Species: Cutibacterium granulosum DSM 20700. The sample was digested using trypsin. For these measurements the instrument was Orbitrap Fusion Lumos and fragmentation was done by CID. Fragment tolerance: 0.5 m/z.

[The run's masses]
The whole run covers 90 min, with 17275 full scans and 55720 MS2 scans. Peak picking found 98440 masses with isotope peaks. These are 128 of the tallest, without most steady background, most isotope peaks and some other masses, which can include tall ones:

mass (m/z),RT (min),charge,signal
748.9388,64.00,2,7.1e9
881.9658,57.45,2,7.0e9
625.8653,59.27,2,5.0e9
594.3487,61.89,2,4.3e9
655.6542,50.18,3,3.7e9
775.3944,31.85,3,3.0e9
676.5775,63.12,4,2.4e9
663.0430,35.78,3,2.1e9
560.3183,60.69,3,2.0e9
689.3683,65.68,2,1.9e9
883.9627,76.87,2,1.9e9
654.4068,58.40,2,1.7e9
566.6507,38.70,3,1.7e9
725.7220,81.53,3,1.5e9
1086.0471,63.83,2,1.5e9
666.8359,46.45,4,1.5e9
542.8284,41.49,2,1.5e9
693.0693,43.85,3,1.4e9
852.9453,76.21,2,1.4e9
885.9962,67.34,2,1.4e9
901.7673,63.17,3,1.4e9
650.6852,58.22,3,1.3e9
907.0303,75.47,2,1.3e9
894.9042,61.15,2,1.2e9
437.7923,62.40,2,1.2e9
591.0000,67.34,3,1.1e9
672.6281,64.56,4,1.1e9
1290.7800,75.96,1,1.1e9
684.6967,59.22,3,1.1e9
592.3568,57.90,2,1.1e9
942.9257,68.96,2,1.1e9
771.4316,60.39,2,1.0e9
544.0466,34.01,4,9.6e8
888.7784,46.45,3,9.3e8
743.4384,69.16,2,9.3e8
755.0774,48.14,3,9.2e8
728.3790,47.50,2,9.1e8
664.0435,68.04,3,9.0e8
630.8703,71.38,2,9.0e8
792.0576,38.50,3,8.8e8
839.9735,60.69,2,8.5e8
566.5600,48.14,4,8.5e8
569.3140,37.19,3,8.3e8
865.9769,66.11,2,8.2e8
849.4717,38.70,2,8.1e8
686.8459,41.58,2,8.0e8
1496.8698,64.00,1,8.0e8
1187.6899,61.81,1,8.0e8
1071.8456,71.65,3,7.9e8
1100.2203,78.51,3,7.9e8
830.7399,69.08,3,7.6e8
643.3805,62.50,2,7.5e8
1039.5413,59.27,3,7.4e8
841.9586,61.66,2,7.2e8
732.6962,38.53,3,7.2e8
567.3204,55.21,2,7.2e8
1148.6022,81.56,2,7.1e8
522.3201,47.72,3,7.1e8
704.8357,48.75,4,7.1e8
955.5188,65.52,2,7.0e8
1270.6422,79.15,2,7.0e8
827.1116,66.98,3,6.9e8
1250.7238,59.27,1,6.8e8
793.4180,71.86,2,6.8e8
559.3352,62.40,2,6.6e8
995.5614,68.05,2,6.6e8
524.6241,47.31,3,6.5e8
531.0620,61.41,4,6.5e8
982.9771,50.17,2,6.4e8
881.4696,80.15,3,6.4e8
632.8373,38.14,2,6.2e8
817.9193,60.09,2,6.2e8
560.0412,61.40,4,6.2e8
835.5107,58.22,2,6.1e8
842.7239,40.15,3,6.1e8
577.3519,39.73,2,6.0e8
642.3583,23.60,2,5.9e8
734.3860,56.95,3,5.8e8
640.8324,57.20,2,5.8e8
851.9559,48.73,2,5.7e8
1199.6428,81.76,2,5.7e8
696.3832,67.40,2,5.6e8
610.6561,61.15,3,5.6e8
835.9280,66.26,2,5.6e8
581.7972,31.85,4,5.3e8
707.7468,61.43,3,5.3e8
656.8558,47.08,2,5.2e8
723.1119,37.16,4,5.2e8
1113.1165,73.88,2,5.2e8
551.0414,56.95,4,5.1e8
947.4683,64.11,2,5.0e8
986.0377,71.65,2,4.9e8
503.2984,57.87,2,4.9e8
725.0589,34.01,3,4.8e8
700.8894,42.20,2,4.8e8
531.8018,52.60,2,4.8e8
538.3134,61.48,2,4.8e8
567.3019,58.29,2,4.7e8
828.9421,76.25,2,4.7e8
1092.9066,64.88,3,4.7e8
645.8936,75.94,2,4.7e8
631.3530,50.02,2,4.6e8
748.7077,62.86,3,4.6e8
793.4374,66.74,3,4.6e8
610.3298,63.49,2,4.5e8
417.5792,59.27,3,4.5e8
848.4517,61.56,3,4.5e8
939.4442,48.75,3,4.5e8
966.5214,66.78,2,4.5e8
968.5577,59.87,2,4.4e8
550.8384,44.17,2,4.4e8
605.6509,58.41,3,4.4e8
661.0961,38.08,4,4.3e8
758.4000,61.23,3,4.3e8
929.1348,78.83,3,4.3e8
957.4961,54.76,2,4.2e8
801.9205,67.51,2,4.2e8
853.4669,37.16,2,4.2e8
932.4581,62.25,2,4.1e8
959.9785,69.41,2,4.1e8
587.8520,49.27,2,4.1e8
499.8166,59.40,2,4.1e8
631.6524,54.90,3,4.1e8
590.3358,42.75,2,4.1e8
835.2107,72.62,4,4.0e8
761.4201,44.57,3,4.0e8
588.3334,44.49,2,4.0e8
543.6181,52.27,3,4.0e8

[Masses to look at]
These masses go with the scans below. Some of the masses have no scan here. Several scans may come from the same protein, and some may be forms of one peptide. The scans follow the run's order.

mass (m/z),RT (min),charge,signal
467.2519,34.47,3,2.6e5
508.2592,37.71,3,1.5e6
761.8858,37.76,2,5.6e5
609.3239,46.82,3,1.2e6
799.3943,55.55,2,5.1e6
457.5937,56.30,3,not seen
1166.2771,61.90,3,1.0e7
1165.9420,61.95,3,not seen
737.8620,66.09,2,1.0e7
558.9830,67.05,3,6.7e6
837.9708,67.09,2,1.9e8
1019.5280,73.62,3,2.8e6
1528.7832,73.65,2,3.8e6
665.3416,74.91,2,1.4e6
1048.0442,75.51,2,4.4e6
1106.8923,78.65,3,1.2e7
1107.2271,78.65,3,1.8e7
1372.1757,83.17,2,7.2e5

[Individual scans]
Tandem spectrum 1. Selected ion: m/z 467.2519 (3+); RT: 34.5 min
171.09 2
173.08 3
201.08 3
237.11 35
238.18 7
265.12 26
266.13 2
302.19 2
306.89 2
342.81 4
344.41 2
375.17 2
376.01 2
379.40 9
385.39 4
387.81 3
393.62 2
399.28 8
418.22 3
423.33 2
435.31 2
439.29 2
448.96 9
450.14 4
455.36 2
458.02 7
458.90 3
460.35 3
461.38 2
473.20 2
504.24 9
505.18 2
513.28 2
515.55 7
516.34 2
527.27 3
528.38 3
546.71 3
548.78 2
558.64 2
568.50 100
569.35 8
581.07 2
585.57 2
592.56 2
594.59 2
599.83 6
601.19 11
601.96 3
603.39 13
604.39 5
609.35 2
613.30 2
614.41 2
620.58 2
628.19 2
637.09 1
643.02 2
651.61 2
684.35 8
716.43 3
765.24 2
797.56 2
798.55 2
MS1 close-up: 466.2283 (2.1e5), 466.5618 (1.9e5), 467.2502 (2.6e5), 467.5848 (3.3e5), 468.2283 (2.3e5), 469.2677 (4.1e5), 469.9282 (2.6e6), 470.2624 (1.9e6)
Peptide: RWAAQAIVEAER (almost certain)
Protein: phosphoserine phosphatase (L860_06370, A0A9X5R127)
Peak identities:
171.09 2 ?
173.08 3 ?
201.08 3 ?
237.11 35 ?
238.18 7 ?
265.12 26 ?
266.13 2 ?
302.19 2 ?
306.89 2 ?
342.81 4 b6++
344.41 2 ?
375.17 2 ?
376.01 2 ?
379.40 9 ?
385.39 4 ?
387.81 3 ?
393.62 2 ?
399.28 8 b7++
418.22 3 ?
423.33 2 ?
435.31 2 ?
439.29 2 ?
448.96 9 b8++
450.14 4 ?
455.36 2 ?
458.02 7 ?
458.90 3 ?
460.35 3 ?
461.38 2 ?
473.20 2 ?
504.24 9 y4+
505.18 2 y4+ M+1
513.28 2 ?
515.55 7 ?
516.34 2 ?
527.27 3 ?
528.38 3 ?
546.71 3 ?
548.78 2 ?
558.64 2 ?
568.50 100 ?
569.35 8 ?
581.07 2 ?
585.57 2 ?
592.56 2 ?
594.59 2 ?
599.83 6 ?
601.19 11 ?
601.96 3 ?
603.39 13 y5+
604.39 5 y5+ M+1
609.35 2 ?
613.30 2 ?
614.41 2 ?
620.58 2 ?
628.19 2 ?
637.09 1 ?
643.02 2 ?
651.61 2 ?
684.35 8 b6+
716.43 3 y6+
765.24 2 ?
797.56 2 ?
798.55 2 ?

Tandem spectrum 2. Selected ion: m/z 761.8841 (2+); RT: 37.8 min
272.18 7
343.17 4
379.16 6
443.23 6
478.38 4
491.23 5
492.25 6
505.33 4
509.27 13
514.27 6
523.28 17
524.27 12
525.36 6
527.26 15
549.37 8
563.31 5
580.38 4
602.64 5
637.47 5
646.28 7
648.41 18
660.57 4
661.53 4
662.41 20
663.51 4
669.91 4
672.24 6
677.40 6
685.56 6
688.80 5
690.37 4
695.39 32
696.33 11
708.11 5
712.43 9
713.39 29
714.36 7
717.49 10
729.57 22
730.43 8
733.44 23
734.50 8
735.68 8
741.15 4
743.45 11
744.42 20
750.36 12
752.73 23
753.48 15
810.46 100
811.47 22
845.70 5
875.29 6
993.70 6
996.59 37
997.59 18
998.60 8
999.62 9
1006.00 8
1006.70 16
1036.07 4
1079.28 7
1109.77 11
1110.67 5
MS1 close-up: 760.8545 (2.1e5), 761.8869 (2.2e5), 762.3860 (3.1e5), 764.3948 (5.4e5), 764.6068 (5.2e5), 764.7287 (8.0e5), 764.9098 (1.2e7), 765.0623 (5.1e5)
Peptide: SPGTALWPQAAHMR (almost certain)
Protein: phosphoserine phosphatase (L860_06370, A0A9X5R127)
Peak identities:
272.18 7 ?
343.17 4 b4+
379.16 6 ?
443.23 6 y3+
478.38 4 ?
491.23 5 ?
492.25 6 ?
505.33 4 ?
509.27 13 b6-H2O+
514.27 6 y4+
523.28 17 ?
524.27 12 ?
525.36 6 ?
527.26 15 b6+
549.37 8 ?
563.31 5 ?
580.38 4 ?
602.64 5 ?
637.47 5 ?
646.28 7 ?
648.41 18 ?
660.57 4 ?
661.53 4 ?
662.41 20 ?
663.51 4 ?
669.91 4 y12++
672.24 6 ?
677.40 6 ?
685.56 6 ?
688.80 5 ?
690.37 4 ?
695.39 32 y6-H2O+ or b7-H2O+
696.33 11 ?
708.11 5 ?
712.43 9 ?
713.39 29 y6+ or b7+
714.36 7 ?
717.49 10 ?
729.57 22 ?
730.43 8 ?
733.44 23 ?
734.50 8 ?
735.68 8 ?
741.15 4 ?
743.45 11 ?
744.42 20 ?
750.36 12 ?
752.73 23 prec-H2O++
753.48 15 ?
810.46 100 y7+
811.47 22 y7+ M+1
845.70 5 ?
875.29 6 ?
993.70 6 ?
996.59 37 y8+
997.59 18 y8+ M+1
998.60 8 ?
999.62 9 ?
1006.00 8 ?
1006.70 16 ?
1036.07 4 ?
1079.28 7 ?
1109.77 11 ?
1110.67 5 ?

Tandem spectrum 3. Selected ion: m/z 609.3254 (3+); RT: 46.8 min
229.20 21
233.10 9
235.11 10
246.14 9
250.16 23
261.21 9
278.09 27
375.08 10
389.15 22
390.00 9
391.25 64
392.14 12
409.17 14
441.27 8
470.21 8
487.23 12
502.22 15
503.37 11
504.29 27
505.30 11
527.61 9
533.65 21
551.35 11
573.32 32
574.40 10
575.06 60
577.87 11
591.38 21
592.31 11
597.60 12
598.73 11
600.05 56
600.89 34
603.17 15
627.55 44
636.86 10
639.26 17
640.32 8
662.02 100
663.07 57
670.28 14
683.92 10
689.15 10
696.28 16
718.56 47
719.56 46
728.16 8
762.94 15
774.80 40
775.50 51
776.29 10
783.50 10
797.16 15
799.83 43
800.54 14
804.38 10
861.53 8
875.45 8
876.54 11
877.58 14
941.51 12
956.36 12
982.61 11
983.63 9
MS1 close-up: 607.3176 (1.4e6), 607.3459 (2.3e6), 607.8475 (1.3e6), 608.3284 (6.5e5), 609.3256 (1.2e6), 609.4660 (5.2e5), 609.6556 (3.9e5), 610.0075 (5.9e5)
Peptide: VEC(+57.02)LAGLPVGAVEEARR (highly likely)
Protein: phosphoserine phosphatase (L860_06370, A0A9X5R127)
Peak identities:
229.20 21 b2+
233.10 9 ?
235.11 10 ?
246.14 9 ?
250.16 23 ?
261.21 9 ?
278.09 27 ?
375.08 10 ?
389.15 22 b3+
390.00 9 ?
391.25 64 ?
392.14 12 ?
409.17 14 ?
441.27 8 ?
470.21 8 b9++
487.23 12 ?
502.22 15 b4+
503.37 11 ?
504.29 27 ?
505.30 11 ?
527.61 9 ?
533.65 21 ?
551.35 11 ?
573.32 32 b5+
574.40 10 b5+ M+1
575.06 60 b12-H2O++
577.87 11 ?
591.38 21 ?
592.31 11 ?
597.60 12 ?
598.73 11 ?
600.05 56 ?
600.89 34 ?
603.17 15 ?
627.55 44 y12++
636.86 10 ?
639.26 17 ?
640.32 8 ?
662.02 100 ?
663.07 57 ?
670.28 14 ?
683.92 10 ?
689.15 10 ?
696.28 16 ?
718.56 47 ?
719.56 46 ?
728.16 8 ?
762.94 15 ?
774.80 40 ?
775.50 51 ?
776.29 10 ?
783.50 10 ?
797.16 15 ?
799.83 43 y15++
800.54 14 ?
804.38 10 ?
861.53 8 ?
875.45 8 ?
876.54 11 ?
877.58 14 ?
941.51 12 ?
956.36 12 ?
982.61 11 ?
983.63 9 ?

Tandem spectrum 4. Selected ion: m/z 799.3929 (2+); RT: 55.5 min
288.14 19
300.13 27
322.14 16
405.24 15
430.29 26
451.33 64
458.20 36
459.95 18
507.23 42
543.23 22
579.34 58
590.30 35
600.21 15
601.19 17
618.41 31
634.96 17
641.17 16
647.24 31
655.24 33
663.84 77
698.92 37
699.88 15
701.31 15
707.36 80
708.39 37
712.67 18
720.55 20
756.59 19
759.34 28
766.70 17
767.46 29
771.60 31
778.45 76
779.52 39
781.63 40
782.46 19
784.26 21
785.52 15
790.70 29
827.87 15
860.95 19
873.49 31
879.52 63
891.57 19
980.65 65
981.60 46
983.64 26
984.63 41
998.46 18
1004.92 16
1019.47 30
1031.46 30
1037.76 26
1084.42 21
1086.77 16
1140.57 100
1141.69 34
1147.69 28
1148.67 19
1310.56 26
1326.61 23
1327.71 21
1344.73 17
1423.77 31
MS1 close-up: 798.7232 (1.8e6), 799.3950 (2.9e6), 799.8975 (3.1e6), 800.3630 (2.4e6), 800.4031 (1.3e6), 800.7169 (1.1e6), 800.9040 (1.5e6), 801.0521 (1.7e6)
Peptide: SAIWC(+57.02)TTAQQYLR (almost certain)
Protein: Peptide methionine sulfoxide reductase MsrA (msrA, A0A9X5LSF3)
Peak identities:
288.14 19 y2+
300.13 27 ?
322.14 16 ?
405.24 15 ?
430.29 26 a4+
451.33 64 y3+
458.20 36 b4+
459.95 18 ?
507.23 42 ?
543.23 22 ?
579.34 58 y4+
590.30 35 a5+
600.21 15 b5-H2O+
601.19 17 ?
618.41 31 b5+
634.96 17 ?
641.17 16 ?
647.24 31 ?
655.24 33 ?
663.84 77 y10++
698.92 37 ?
699.88 15 ?
701.31 15 b6-H2O+
707.36 80 y5+
708.39 37 y5+ M+1
712.67 18 ?
720.55 20 y11++
756.59 19 ?
759.34 28 ?
766.70 17 ?
767.46 29 ?
771.60 31 ?
778.45 76 y6+
779.52 39 y6+ M+1
781.63 40 ?
782.46 19 ?
784.26 21 ?
785.52 15 ?
790.70 29 prec-H2O++
827.87 15 ?
860.95 19 ?
873.49 31 ?
879.52 63 y7+
891.57 19 b8+
980.65 65 y8+
981.60 46 y8+ M+1
983.64 26 ?
984.63 41 ?
998.46 18 ?
1004.92 16 ?
1019.47 30 b9+
1031.46 30 ?
1037.76 26 ?
1084.42 21 ?
1086.77 16 ?
1140.57 100 y9+
1141.69 34 y9+ M+1
1147.69 28 b10+
1148.67 19 b10+ M+1
1310.56 26 b11+
1326.61 23 y10+
1327.71 21 y10+ M+1
1344.73 17 ?
1423.77 31 b12+

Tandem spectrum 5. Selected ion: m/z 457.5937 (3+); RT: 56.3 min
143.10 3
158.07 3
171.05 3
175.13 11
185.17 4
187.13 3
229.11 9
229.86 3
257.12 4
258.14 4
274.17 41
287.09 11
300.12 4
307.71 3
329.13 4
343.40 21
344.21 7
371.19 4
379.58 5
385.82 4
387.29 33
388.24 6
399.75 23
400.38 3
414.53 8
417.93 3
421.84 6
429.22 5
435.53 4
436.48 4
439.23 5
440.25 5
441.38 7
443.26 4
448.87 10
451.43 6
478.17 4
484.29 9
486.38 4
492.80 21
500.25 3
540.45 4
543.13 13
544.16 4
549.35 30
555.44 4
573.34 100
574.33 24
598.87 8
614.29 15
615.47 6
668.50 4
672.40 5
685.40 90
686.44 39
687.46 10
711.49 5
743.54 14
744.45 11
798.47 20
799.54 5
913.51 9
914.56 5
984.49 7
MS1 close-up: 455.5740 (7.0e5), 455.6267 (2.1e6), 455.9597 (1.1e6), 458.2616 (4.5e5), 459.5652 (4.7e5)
Peptide: KGEVEAAIDALVR (almost certain)
Protein: EcsC family protein (L860_09055, A0A9X5R0P3)
Peak identities:
143.10 3 ?
158.07 3 ?
171.05 3 ?
175.13 11 y1+
185.17 4 ?
187.13 3 ?
229.11 9 ?
229.86 3 ?
257.12 4 ?
258.14 4 ?
274.17 41 y2+
287.09 11 a3+ or y5++
300.12 4 ?
307.71 3 b6++
329.13 4 ?
343.40 21 b7++
344.21 7 ?
371.19 4 ?
379.58 5 ?
385.82 4 ?
387.29 33 y3+
388.24 6 y3+ M+1
399.75 23 b8++
400.38 3 ?
414.53 8 ?
417.93 3 ?
421.84 6 ?
429.22 5 ?
435.53 4 ?
436.48 4 ?
439.23 5 ?
440.25 5 ?
441.38 7 ?
443.26 4 ?
448.87 10 ?
451.43 6 ?
478.17 4 ?
484.29 9 ?
486.38 4 ?
492.80 21 b10++
500.25 3 ?
540.45 4 ?
543.13 13 ?
544.16 4 ?
549.35 30 b11++
555.44 4 y5-H2O+
573.34 100 y5+
574.33 24 y5+ M+1
598.87 8 b12++
614.29 15 b6+
615.47 6 b6+ M+1
668.50 4 ?
672.40 5 ?
685.40 90 b7+
686.44 39 ?
687.46 10 ?
711.49 5 ?
743.54 14 ?
744.45 11 ?
798.47 20 b8+
799.54 5 b8+ M+1
913.51 9 b9+
914.56 5 b9+ M+1
984.49 7 b10+

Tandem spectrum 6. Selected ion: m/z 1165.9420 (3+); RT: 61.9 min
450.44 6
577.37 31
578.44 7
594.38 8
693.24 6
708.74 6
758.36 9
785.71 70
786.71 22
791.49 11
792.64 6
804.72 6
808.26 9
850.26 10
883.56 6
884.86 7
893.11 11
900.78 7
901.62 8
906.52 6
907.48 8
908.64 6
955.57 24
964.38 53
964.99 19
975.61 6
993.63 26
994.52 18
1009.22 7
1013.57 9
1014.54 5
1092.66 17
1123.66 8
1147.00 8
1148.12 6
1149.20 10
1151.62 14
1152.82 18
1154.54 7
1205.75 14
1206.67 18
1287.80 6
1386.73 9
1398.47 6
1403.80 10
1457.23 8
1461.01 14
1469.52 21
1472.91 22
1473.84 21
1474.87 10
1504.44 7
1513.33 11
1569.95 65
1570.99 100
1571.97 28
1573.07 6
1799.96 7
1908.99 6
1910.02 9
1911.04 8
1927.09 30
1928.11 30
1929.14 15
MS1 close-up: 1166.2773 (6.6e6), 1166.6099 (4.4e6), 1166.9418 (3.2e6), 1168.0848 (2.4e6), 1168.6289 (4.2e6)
Peptide: ELASASGADVIHPHGALATQPPGLLVSDVDSTLTR (highly likely)
Protein: phosphoserine phosphatase (L860_06370, A0A9X5R127)
Peak identities:
450.44 6 ?
577.37 31 y5+
578.44 7 y5+ M+1
594.38 8 ?
693.24 6 ?
708.74 6 ?
758.36 9 ?
785.71 70 y15++
786.71 22 ?
791.49 11 y7+
792.64 6 y7+ M+1
804.72 6 ?
808.26 9 ?
850.26 10 ?
883.56 6 b10-H2O+
884.86 7 ?
893.11 11 ?
900.78 7 ?
901.62 8 b10+
906.52 6 y8+
907.48 8 ?
908.64 6 ?
955.57 24 ?
964.38 53 b20++
964.99 19 ?
975.61 6 y9-H2O+
993.63 26 y9+
994.52 18 y9+ M+1
1009.22 7 y30+++
1013.57 9 ?
1014.54 5 ?
1092.66 17 y10+
1123.66 8 a12+
1147.00 8 ?
1148.12 6 ?
1149.20 10 ?
1151.62 14 b12+
1152.82 18 ?
1154.54 7 ?
1205.75 14 y11+
1206.67 18 ?
1287.80 6 ?
1386.73 9 ?
1398.47 6 ?
1403.80 10 ?
1457.23 8 ?
1461.01 14 ?
1469.52 21 y29++
1472.91 22 y14+
1473.84 21 y14+ M+1
1474.87 10 ?
1504.44 7 ?
1513.33 11 ?
1569.95 65 y15+
1570.99 100 ?
1571.97 28 ?
1573.07 6 ?
1799.96 7 ?
1908.99 6 b20-H2O+
1910.02 9 b20-NH3+
1911.04 8 b20-NH3+ M+1
1927.09 30 b20+
1928.11 30 b20+ M+1
1929.14 15 ?

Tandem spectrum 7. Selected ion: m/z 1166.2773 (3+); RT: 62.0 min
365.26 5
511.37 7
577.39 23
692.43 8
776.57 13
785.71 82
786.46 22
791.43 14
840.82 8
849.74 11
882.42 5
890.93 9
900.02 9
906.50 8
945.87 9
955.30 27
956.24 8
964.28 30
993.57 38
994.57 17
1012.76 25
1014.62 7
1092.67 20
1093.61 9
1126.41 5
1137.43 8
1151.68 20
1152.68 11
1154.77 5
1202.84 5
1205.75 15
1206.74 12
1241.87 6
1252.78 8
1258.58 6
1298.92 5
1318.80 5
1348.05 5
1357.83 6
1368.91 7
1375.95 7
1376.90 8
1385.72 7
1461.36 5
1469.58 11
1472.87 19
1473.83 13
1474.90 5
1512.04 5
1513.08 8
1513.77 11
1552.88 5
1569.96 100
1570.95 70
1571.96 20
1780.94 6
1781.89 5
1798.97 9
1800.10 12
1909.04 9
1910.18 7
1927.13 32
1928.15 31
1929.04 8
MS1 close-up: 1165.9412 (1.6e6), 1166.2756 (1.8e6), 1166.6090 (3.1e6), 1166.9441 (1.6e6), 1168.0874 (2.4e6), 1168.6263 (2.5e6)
Peptide: ELASASGADVIHPHGALATQPPGLLVSDVDSTLTR with an M+1 precursor (highly likely)
Protein: phosphoserine phosphatase (L860_06370, A0A9X5R127)
Peak identities:
365.26 5 ?
511.37 7 ?
577.39 23 y5+
692.43 8 y6+
776.57 13 ?
785.71 82 y15++
786.46 22 ?
791.43 14 y7+
840.82 8 ?
849.74 11 b18++ or y16++
882.42 5 ?
890.93 9 b19-H2O++ or y17-H2O++
900.02 9 y17++ or b19++
906.50 8 y8+
945.87 9 ?
955.30 27 ?
956.24 8 ?
964.28 30 b20++
993.57 38 y9+
994.57 17 y9+ M+1
1012.76 25 b21++
1014.62 7 b11+
1092.67 20 y10+
1093.61 9 y10+ M+1
1126.41 5 ?
1137.43 8 ?
1151.68 20 b12+
1152.68 11 b12+ M+1
1154.77 5 ?
1202.84 5 b25++
1205.75 15 y11+
1206.74 12 y11+ M+1
1241.87 6 y24++
1252.78 8 ?
1258.58 6 ?
1298.92 5 ?
1318.80 5 y12+
1348.05 5 y26++
1357.83 6 ?
1368.91 7 ?
1375.95 7 y13+
1376.90 8 ?
1385.72 7 b14+
1461.36 5 ?
1469.58 11 y29++
1472.87 19 y14+
1473.83 13 y14+ M+1
1474.90 5 ?
1512.04 5 ?
1513.08 8 y30++
1513.77 11 b16+
1552.88 5 y15-NH3+
1569.96 100 y15+
1570.95 70 y15+ M+1
1571.96 20 ?
1780.94 6 ?
1781.89 5 ?
1798.97 9 b19+ or y17+
1800.10 12 ?
1909.04 9 b20-H2O+
1910.18 7 b20-H2O+ M+1
1927.13 32 b20+
1928.15 31 b20+ M+1
1929.04 8 ?

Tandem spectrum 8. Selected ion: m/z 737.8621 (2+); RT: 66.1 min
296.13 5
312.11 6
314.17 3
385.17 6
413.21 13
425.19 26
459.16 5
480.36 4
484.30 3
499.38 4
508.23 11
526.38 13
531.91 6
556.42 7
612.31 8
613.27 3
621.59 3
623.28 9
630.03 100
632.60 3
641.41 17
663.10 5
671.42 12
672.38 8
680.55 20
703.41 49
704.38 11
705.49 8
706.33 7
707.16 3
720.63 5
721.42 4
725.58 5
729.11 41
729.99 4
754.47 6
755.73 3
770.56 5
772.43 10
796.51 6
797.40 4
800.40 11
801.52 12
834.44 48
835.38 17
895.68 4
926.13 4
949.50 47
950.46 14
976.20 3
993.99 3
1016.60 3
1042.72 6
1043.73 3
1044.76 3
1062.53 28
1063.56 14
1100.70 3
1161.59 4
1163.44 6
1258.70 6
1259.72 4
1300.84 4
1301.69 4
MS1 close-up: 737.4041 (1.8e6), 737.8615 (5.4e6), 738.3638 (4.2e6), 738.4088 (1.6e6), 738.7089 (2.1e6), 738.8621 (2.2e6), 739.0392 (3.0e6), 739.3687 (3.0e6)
Peptide: DTPVLDMPFFHR (almost certain)
Protein: Peptide methionine sulfoxide reductase MsrA (msrA, A0A9X5LSF3)
Peak identities:
296.13 5 b3-H2O+
312.11 6 y2+
314.17 3 b3+
385.17 6 a4+
413.21 13 b4+
425.19 26 ?
459.16 5 y3+
480.36 4 ?
484.30 3 ?
499.38 4 ?
508.23 11 b5-H2O+
526.38 13 b5+
531.91 6 y8++
556.42 7 ?
612.31 8 ?
613.27 3 ?
621.59 3 ?
623.28 9 b6-H2O+
630.03 100 y10++
632.60 3 ?
641.41 17 b6+
663.10 5 ?
671.42 12 y11-H2O++
672.38 8 ?
680.55 20 y11++
703.41 49 y5+
704.38 11 y5+ M+1
705.49 8 ?
706.33 7 ?
707.16 3 ?
720.63 5 ?
721.42 4 ?
725.58 5 ?
729.11 41 prec-H2O++
729.99 4 ?
754.47 6 b7-H2O+
755.73 3 ?
770.56 5 ?
772.43 10 b7+
796.51 6 ?
797.40 4 ?
800.40 11 ?
801.52 12 ?
834.44 48 y6+
835.38 17 y6+ M+1
895.68 4 ?
926.13 4 ?
949.50 47 y7+
950.46 14 y7+ M+1
976.20 3 ?
993.99 3 ?
1016.60 3 b9+
1042.72 6 ?
1043.73 3 ?
1044.76 3 ?
1062.53 28 y8+
1063.56 14 y8+ M+1
1100.70 3 ?
1161.59 4 y9+
1163.44 6 ?
1258.70 6 y10+
1259.72 4 y10+ M+1
1300.84 4 ?
1301.69 4 ?

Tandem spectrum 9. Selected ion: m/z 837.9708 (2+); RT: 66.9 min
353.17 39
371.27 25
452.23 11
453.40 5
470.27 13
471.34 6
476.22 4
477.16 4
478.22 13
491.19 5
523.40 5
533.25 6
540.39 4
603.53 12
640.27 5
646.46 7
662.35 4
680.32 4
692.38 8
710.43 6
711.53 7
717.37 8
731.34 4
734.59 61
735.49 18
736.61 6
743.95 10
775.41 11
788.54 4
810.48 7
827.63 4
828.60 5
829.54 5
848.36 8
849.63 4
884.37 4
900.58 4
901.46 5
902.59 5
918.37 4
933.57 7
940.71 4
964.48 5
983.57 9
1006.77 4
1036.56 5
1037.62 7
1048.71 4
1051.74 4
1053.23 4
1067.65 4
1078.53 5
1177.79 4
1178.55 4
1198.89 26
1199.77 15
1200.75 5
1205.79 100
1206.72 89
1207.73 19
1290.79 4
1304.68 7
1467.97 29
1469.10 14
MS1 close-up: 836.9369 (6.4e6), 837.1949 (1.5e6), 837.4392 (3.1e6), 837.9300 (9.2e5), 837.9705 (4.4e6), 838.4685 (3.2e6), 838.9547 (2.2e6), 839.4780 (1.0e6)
Peptide: EIQVPLFITTGETVK (almost certain)
Protein: Elongation factor P (efp, U1FG16)
Peak identities:
353.17 39 b3-H2O+
371.27 25 b3+
452.23 11 b4-H2O+
453.40 5 ?
470.27 13 b4+
471.34 6 ?
476.22 4 y4+
477.16 4 ?
478.22 13 ?
491.19 5 ?
523.40 5 ?
533.25 6 y5+
540.39 4 ?
603.53 12 y11++
640.27 5 ?
646.46 7 ?
662.35 4 ?
680.32 4 b6+
692.38 8 ?
710.43 6 ?
711.53 7 ?
717.37 8 ?
731.34 4 ?
734.59 61 ?
735.49 18 y7+
736.61 6 y7+ M+1
743.95 10 ?
775.41 11 ?
788.54 4 ?
810.48 7 b7-NH3+
827.63 4 b7+
828.60 5 ?
829.54 5 ?
848.36 8 y8+
849.63 4 ?
884.37 4 ?
900.58 4 ?
901.46 5 ?
902.59 5 ?
918.37 4 ?
933.57 7 ?
940.71 4 b8+
964.48 5 ?
983.57 9 ?
1006.77 4 ?
1036.56 5 ?
1037.62 7 ?
1048.71 4 ?
1051.74 4 ?
1053.23 4 ?
1067.65 4 ?
1078.53 5 ?
1177.79 4 ?
1178.55 4 ?
1198.89 26 ?
1199.77 15 b11+
1200.75 5 b11+ M+1
1205.79 100 y11+
1206.72 89 y11+ M+1
1207.73 19 ?
1290.79 4 ?
1304.68 7 ?
1467.97 29 ?
1469.10 14 ?

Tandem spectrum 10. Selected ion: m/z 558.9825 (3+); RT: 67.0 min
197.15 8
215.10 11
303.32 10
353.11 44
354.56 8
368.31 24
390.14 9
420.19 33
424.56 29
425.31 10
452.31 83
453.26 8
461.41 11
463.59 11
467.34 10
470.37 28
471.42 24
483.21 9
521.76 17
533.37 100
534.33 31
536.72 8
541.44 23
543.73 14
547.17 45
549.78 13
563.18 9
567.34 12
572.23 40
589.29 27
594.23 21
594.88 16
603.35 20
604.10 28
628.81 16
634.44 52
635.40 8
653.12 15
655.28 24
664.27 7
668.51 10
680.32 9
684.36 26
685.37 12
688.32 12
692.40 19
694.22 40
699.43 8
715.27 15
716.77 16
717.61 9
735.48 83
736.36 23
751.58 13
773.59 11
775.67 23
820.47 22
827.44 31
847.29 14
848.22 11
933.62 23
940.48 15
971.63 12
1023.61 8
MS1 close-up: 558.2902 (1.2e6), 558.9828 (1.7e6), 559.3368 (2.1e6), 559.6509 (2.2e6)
Same neutral mass as scan 9, in a different charge state and at about the same time. The peaks in common include that scan's b4+, b7+, y5+, y7+ and y11++.
Peptide: EIQVPLFITTGETVK (almost certain)
Protein: Elongation factor P (efp, U1FG16)
Peak identities:
197.15 8 ?
215.10 11 ?
303.32 10 ?
353.11 44 ?
354.56 8 ?
368.31 24 y7++
390.14 9 ?
420.19 33 ?
424.56 29 ?
425.31 10 ?
452.31 83 b4-H2O+
453.26 8 b4-H2O+ M+1
461.41 11 ?
463.59 11 ?
467.34 10 ?
470.37 28 b4+
471.42 24 ?
483.21 9 ?
521.76 17 ?
533.37 100 y5+
534.33 31 y5+ M+1
536.72 8 ?
541.44 23 ?
543.73 14 ?
547.17 45 ?
549.78 13 ?
563.18 9 ?
567.34 12 b5+
572.23 40 b10++
589.29 27 ?
594.23 21 ?
594.88 16 ?
603.35 20 y11++
604.10 28 ?
628.81 16 ?
634.44 52 y6+
635.40 8 y6+ M+1
653.12 15 y12++
655.28 24 ?
664.27 7 ?
668.51 10 ?
680.32 9 ?
684.36 26 ?
685.37 12 ?
688.32 12 ?
692.40 19 ?
694.22 40 ?
699.43 8 ?
715.27 15 ?
716.77 16 ?
717.61 9 ?
735.48 83 y7+
736.36 23 y7+ M+1
751.58 13 ?
773.59 11 y14++
775.67 23 ?
820.47 22 ?
827.44 31 b7+
847.29 14 ?
848.22 11 ?
933.62 23 ?
940.48 15 ?
971.63 12 ?
1023.61 8 b9-H2O+

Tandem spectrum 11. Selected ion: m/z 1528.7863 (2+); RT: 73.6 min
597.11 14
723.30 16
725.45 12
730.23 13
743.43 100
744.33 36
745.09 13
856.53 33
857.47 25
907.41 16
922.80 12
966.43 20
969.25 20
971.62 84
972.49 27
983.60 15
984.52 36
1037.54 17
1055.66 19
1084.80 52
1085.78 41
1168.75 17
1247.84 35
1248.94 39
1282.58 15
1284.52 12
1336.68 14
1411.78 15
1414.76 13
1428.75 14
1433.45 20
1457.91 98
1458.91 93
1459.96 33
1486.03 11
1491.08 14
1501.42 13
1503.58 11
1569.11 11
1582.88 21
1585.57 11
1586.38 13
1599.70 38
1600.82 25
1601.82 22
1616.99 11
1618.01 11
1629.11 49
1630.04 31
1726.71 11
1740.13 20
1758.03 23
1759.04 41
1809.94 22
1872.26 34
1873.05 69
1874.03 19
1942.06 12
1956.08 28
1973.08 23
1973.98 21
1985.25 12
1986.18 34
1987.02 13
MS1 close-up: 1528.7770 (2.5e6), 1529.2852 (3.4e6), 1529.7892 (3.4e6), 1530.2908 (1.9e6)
Peptide: MLENQNATVALNEGNPLYIDLPASVELK (highly likely)
Protein: Elongation factor P (efp, U1FG16)
Peak identities:
597.11 14 ?
723.30 16 ?
725.45 12 y7-H2O+
730.23 13 b6+
743.43 100 y7+
744.33 36 y7+ M+1
745.09 13 ?
856.53 33 y8+
857.47 25 ?
907.41 16 ?
922.80 12 ?
966.43 20 ?
969.25 20 ?
971.62 84 y9+
972.49 27 y9+ M+1
983.60 15 b9-H2O+
984.52 36 b9-NH3+
1037.54 17 ?
1055.66 19 b10-NH3+
1084.80 52 y10+
1085.78 41 y10+ M+1
1168.75 17 b11-NH3+
1247.84 35 y11+
1248.94 39 ?
1282.58 15 b12-NH3+
1284.52 12 ?
1336.68 14 ?
1411.78 15 b13-NH3+
1414.76 13 ?
1428.75 14 b13+
1433.45 20 ?
1457.91 98 y13+
1458.91 93 y13+ M+1
1459.96 33 ?
1486.03 11 b14+
1491.08 14 ?
1501.42 13 ?
1503.58 11 ?
1569.11 11 ?
1582.88 21 b15-NH3+
1585.57 11 ?
1586.38 13 ?
1599.70 38 b15+
1600.82 25 b15+ M+1
1601.82 22 ?
1616.99 11 ?
1618.01 11 ?
1629.11 49 y15+
1630.04 31 y15+ M+1
1726.71 11 ?
1740.13 20 ?
1758.03 23 y16+
1759.04 41 ?
1809.94 22 b17+
1872.26 34 y17+
1873.05 69 ?
1874.03 19 ?
1942.06 12 ?
1956.08 28 b18-NH3+
1973.08 23 b18+
1973.98 21 b18+ M+1
1985.25 12 y18+
1986.18 34 ?
1987.02 13 ?

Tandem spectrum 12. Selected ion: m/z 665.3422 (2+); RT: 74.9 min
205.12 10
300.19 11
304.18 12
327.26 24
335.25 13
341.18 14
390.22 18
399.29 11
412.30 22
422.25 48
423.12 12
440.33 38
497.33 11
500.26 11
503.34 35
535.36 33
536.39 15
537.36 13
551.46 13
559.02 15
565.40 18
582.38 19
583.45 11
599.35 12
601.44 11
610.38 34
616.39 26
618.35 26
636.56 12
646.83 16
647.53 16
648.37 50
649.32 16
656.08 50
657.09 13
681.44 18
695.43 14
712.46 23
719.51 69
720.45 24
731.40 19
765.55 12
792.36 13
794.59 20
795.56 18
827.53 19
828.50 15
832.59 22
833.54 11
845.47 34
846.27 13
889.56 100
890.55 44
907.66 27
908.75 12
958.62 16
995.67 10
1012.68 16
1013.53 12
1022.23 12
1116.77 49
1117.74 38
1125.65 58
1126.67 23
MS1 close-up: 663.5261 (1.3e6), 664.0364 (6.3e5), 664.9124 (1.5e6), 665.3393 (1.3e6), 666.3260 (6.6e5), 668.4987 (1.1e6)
Peptide: NGTVLNLDGQLW (almost certain)
Protein: Elongation factor P (efp, U1FG16)
Peak identities:
205.12 10 y1+
300.19 11 y2-H2O+
304.18 12 ?
327.26 24 ?
335.25 13 ?
341.18 14 ?
390.22 18 ?
399.29 11 ?
412.30 22 ?
422.25 48 ?
423.12 12 ?
440.33 38 ?
497.33 11 ?
500.26 11 ?
503.34 35 y4+
535.36 33 ?
536.39 15 ?
537.36 13 ?
551.46 13 ?
559.02 15 ?
565.40 18 ?
582.38 19 b6-NH3+
583.45 11 ?
599.35 12 b6+
601.44 11 ?
610.38 34 ?
616.39 26 ?
618.35 26 y5+
636.56 12 ?
646.83 16 ?
647.53 16 ?
648.37 50 ?
649.32 16 ?
656.08 50 prec-H2O++
657.09 13 ?
681.44 18 ?
695.43 14 b7-NH3+
712.46 23 b7+
719.51 69 ?
720.45 24 ?
731.40 19 y6+
765.55 12 ?
792.36 13 ?
794.59 20 ?
795.56 18 ?
827.53 19 b8+
828.50 15 ?
832.59 22 ?
833.54 11 ?
845.47 34 y7+
846.27 13 y7+ M+1
889.56 100 ?
890.55 44 ?
907.66 27 ?
908.75 12 ?
958.62 16 y8+
995.67 10 ?
1012.68 16 b10+
1013.53 12 b10+ M+1
1022.23 12 ?
1116.77 49 ?
1117.74 38 ?
1125.65 58 b11+
1126.67 23 b11+ M+1

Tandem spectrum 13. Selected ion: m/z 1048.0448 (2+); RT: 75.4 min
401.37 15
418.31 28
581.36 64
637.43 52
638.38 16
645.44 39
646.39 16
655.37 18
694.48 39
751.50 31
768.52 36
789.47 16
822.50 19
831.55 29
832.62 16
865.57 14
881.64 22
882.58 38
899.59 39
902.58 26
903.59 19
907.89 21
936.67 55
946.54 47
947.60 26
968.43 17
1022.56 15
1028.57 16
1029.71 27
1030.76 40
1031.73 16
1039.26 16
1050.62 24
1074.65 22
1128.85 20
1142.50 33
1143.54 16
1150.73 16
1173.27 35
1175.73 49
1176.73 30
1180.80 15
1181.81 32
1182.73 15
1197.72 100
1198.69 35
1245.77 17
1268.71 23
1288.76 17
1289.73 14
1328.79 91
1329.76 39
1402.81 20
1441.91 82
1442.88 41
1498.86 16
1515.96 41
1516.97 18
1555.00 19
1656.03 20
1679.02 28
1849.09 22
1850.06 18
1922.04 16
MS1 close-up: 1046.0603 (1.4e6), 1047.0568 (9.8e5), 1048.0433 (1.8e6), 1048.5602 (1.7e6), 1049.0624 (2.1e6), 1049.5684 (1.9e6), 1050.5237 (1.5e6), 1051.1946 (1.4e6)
Peptide: TAIFTC(+57.02)LLTQDSVDELIR (highly likely)
Protein: EcsC family protein (L860_09055, A0A9X5R0P3)
Peak identities:
401.37 15 y3+
418.31 28 ?
581.36 64 ?
637.43 52 ?
638.38 16 ?
645.44 39 y5+
646.39 16 y5+ M+1
655.37 18 ?
694.48 39 b6+
751.50 31 ?
768.52 36 ?
789.47 16 b7-H2O+
822.50 19 ?
831.55 29 y7+
832.62 16 y7+ M+1
865.57 14 ?
881.64 22 ?
882.58 38 ?
899.59 39 ?
902.58 26 b8-H2O+
903.59 19 b8-H2O+ M+1
907.89 21 ?
936.67 55 ?
946.54 47 y8+
947.60 26 y8+ M+1
968.43 17 ?
1022.56 15 ?
1028.57 16 ?
1029.71 27 ?
1030.76 40 ?
1031.73 16 ?
1039.26 16 prec-H2O++
1050.62 24 ?
1074.65 22 y9+
1128.85 20 ?
1142.50 33 ?
1143.54 16 ?
1150.73 16 ?
1173.27 35 ?
1175.73 49 y10+
1176.73 30 y10+ M+1
1180.80 15 ?
1181.81 32 ?
1182.73 15 ?
1197.72 100 ?
1198.69 35 ?
1245.77 17 ?
1268.71 23 ?
1288.76 17 y11+
1289.73 14 y11+ M+1
1328.79 91 ?
1329.76 39 ?
1402.81 20 ?
1441.91 82 ?
1442.88 41 ?
1498.86 16 ?
1515.96 41 ?
1516.97 18 ?
1555.00 19 ?
1656.03 20 ?
1679.02 28 ?
1849.09 22 ?
1850.06 18 ?
1922.04 16 ?

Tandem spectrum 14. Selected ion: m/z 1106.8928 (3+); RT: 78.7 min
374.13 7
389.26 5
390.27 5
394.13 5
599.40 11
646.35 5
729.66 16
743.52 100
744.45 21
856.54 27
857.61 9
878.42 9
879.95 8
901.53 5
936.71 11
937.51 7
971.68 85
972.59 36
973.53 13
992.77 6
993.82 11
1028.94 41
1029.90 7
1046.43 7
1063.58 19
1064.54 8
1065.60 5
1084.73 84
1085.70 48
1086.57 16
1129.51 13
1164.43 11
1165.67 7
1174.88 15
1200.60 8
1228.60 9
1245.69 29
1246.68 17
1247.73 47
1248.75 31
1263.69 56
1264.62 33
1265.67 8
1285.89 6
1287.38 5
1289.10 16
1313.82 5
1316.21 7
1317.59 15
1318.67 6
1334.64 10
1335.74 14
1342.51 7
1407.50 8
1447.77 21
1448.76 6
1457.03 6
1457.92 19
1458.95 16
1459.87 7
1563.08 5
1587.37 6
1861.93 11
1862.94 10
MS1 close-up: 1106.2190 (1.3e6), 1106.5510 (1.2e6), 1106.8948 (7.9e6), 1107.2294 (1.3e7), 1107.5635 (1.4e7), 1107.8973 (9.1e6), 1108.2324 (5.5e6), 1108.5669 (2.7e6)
Against scan 11, the neutral mass is about 262.10 Da heavier. Recurring here: scan 11's y7+, y8+, y9+, y10+, y11+ and y13+. Moved by the same mass: that scan's b15+ to 1861.93 (b17+ here).
Peptide: DFMLENQNATVALNEGNPLYIDLPASVELK (almost certain)
Protein: Elongation factor P (efp, U1FG16)
Peak identities:
374.13 7 ?
389.26 5 y3+
390.27 5 ?
394.13 5 b3+
599.40 11 ?
646.35 5 y6+
729.66 16 y13++
743.52 100 y7+
744.45 21 y7+ M+1
856.54 27 y8+
857.61 9 y8+ M+1
878.42 9 b7+
879.95 8 ?
901.53 5 ?
936.71 11 y17++
937.51 7 ?
971.68 85 y9+
972.59 36 y9+ M+1
973.53 13 ?
992.77 6 ?
993.82 11 ?
1028.94 41 y19++
1029.90 7 ?
1046.43 7 b9-NH3+
1063.58 19 b9+
1064.54 8 b9+ M+1
1065.60 5 ?
1084.73 84 y10+
1085.70 48 y10+ M+1
1086.57 16 ?
1129.51 13 ?
1164.43 11 y22++
1165.67 7 ?
1174.88 15 b21++
1200.60 8 ?
1228.60 9 ?
1245.69 29 b11-H2O+
1246.68 17 b11-H2O+ M+1
1247.73 47 y11+
1248.75 31 y11+ M+1
1263.69 56 b11+
1264.62 33 b11+ M+1
1265.67 8 ?
1285.89 6 ?
1287.38 5 ?
1289.10 16 b23++
1313.82 5 ?
1316.21 7 ?
1317.59 15 b12-NH3+
1318.67 6 b12-NH3+ M+1
1334.64 10 b12+
1335.74 14 ?
1342.51 7 y25++
1407.50 8 ?
1447.77 21 b13+
1448.76 6 b13+ M+1
1457.03 6 b27-H2O++
1457.92 19 y13+
1458.95 16 y13+ M+1
1459.87 7 ?
1563.08 5 ?
1587.37 6 ?
1861.93 11 b17+
1862.94 10 b17+ M+1

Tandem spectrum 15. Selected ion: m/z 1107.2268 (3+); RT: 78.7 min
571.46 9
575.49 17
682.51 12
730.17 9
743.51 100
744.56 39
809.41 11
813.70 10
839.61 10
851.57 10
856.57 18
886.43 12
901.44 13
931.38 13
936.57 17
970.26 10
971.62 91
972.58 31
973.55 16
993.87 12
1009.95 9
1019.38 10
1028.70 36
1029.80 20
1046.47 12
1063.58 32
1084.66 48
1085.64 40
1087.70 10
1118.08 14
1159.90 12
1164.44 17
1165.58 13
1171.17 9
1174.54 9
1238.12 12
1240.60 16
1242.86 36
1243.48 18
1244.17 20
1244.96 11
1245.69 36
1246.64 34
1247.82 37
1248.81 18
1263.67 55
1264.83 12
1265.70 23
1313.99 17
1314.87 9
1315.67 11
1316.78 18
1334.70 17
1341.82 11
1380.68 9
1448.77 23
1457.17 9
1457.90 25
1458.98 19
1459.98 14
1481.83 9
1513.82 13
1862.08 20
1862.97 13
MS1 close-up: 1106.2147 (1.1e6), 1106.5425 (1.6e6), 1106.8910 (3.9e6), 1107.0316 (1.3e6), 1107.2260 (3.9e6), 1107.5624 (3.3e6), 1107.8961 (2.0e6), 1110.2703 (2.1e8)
Peptide: DFMLENQNATVALNEGNPLYIDLPASVELK with an M+1 precursor (highly likely)
Protein: Elongation factor P (efp, U1FG16)
Peak identities:
571.46 9 ?
575.49 17 y5+
682.51 12 ?
730.17 9 ?
743.51 100 y7+
744.56 39 y7+ M+1
809.41 11 ?
813.70 10 ?
839.61 10 y8-NH3+
851.57 10 ?
856.57 18 y8+
886.43 12 ?
901.44 13 ?
931.38 13 b17++
936.57 17 y17++
970.26 10 ?
971.62 91 y9+
972.58 31 y9+ M+1
973.55 16 ?
993.87 12 ?
1009.95 9 ?
1019.38 10 ?
1028.70 36 y19++
1029.80 20 ?
1046.47 12 b9-NH3+
1063.58 32 b9+
1084.66 48 y10+
1085.64 40 y10+ M+1
1087.70 10 ?
1118.08 14 b20++
1159.90 12 ?
1164.44 17 y22++ or b10+
1165.58 13 ?
1171.17 9 ?
1174.54 9 b21++
1238.12 12 ?
1240.60 16 ?
1242.86 36 ?
1243.48 18 ?
1244.17 20 ?
1244.96 11 ?
1245.69 36 b11-H2O+
1246.64 34 b11-H2O+ M+1
1247.82 37 y11+
1248.81 18 y11+ M+1
1263.67 55 b11+
1264.83 12 b11+ M+1
1265.70 23 ?
1313.99 17 ?
1314.87 9 ?
1315.67 11 ?
1316.78 18 ?
1334.70 17 b12+
1341.82 11 ?
1380.68 9 ?
1448.77 23 ?
1457.17 9 ?
1457.90 25 y13+
1458.98 19 y13+ M+1
1459.98 14 ?
1481.83 9 ?
1513.82 13 ?
1862.08 20 ?
1862.97 13 ?

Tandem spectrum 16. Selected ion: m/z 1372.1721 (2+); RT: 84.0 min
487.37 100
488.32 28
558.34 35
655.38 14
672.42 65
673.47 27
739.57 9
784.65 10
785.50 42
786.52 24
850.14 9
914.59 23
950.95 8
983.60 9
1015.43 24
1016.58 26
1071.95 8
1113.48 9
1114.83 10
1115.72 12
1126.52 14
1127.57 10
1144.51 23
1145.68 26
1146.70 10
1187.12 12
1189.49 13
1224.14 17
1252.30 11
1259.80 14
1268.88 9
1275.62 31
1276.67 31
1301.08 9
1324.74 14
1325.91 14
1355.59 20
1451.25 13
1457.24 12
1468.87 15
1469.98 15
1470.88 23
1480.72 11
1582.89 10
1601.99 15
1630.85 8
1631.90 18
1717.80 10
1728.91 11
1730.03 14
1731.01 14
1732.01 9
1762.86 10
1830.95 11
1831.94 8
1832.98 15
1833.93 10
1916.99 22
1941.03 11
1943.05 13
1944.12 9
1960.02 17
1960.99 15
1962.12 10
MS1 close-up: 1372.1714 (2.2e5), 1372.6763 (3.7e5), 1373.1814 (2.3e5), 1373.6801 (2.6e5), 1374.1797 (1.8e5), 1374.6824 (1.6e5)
Peptide: unassigned

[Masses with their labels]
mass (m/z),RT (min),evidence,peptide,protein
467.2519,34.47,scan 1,RWAAQAIVEAER,phosphoserine phosphatase (A0A9X5R127)
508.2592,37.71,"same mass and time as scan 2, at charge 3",SPGTALWPQAAHMR,phosphoserine phosphatase (A0A9X5R127)
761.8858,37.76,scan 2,SPGTALWPQAAHMR,phosphoserine phosphatase (A0A9X5R127)
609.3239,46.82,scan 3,VEC(+57.02)LAGLPVGAVEEARR,phosphoserine phosphatase (A0A9X5R127)
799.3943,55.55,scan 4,SAIWC(+57.02)TTAQQYLR,msrA
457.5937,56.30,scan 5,KGEVEAAIDALVR,EcsC family protein (A0A9X5R0P3)
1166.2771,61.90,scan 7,ELASASGADVIHPHGALATQPPGLLVSDVDSTLTR with an M+1 precursor,phosphoserine phosphatase (A0A9X5R127)
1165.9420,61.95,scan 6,ELASASGADVIHPHGALATQPPGLLVSDVDSTLTR,phosphoserine phosphatase (A0A9X5R127)
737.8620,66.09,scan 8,DTPVLDMPFFHR,msrA
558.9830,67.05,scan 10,EIQVPLFITTGETVK,efp
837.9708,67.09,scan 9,EIQVPLFITTGETVK,efp
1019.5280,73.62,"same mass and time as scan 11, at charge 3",MLENQNATVALNEGNPLYIDLPASVELK,efp
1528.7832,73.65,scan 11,MLENQNATVALNEGNPLYIDLPASVELK,efp
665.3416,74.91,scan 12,NGTVLNLDGQLW,efp
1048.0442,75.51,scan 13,TAIFTC(+57.02)LLTQDSVDELIR,EcsC family protein (A0A9X5R0P3)
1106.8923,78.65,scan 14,DFMLENQNATVALNEGNPLYIDLPASVELK,efp
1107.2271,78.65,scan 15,DFMLENQNATVALNEGNPLYIDLPASVELK with an M+1 precursor,efp
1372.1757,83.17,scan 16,unassigned,-

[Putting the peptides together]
- Scans 1, 2, 3, 6 and 7: 4 peptides of phosphoserine phosphatase (L860_06370, A0A9X5R127). These scans cover residues 17-30, 57-91, 130-146 and 223-234 of its 285 residues.
- Scans 4 and 8: 2 peptides of Peptide methionine sulfoxide reductase MsrA (msrA, A0A9X5LSF3). These scans cover residues 19-30 and 137-149 of its 212 residues.
- Scans 5 and 13: 2 peptides of EcsC family protein (L860_09055, A0A9X5R0P3). These scans cover residues 51-63 and 121-138 of its 221 residues.
- Scans 9, 10, 11, 12, 14 and 15: 4 peptides of Elongation factor P (efp, U1FG16). These scans cover residues 10-21, 104-133 and 160-174 of its 189 residues.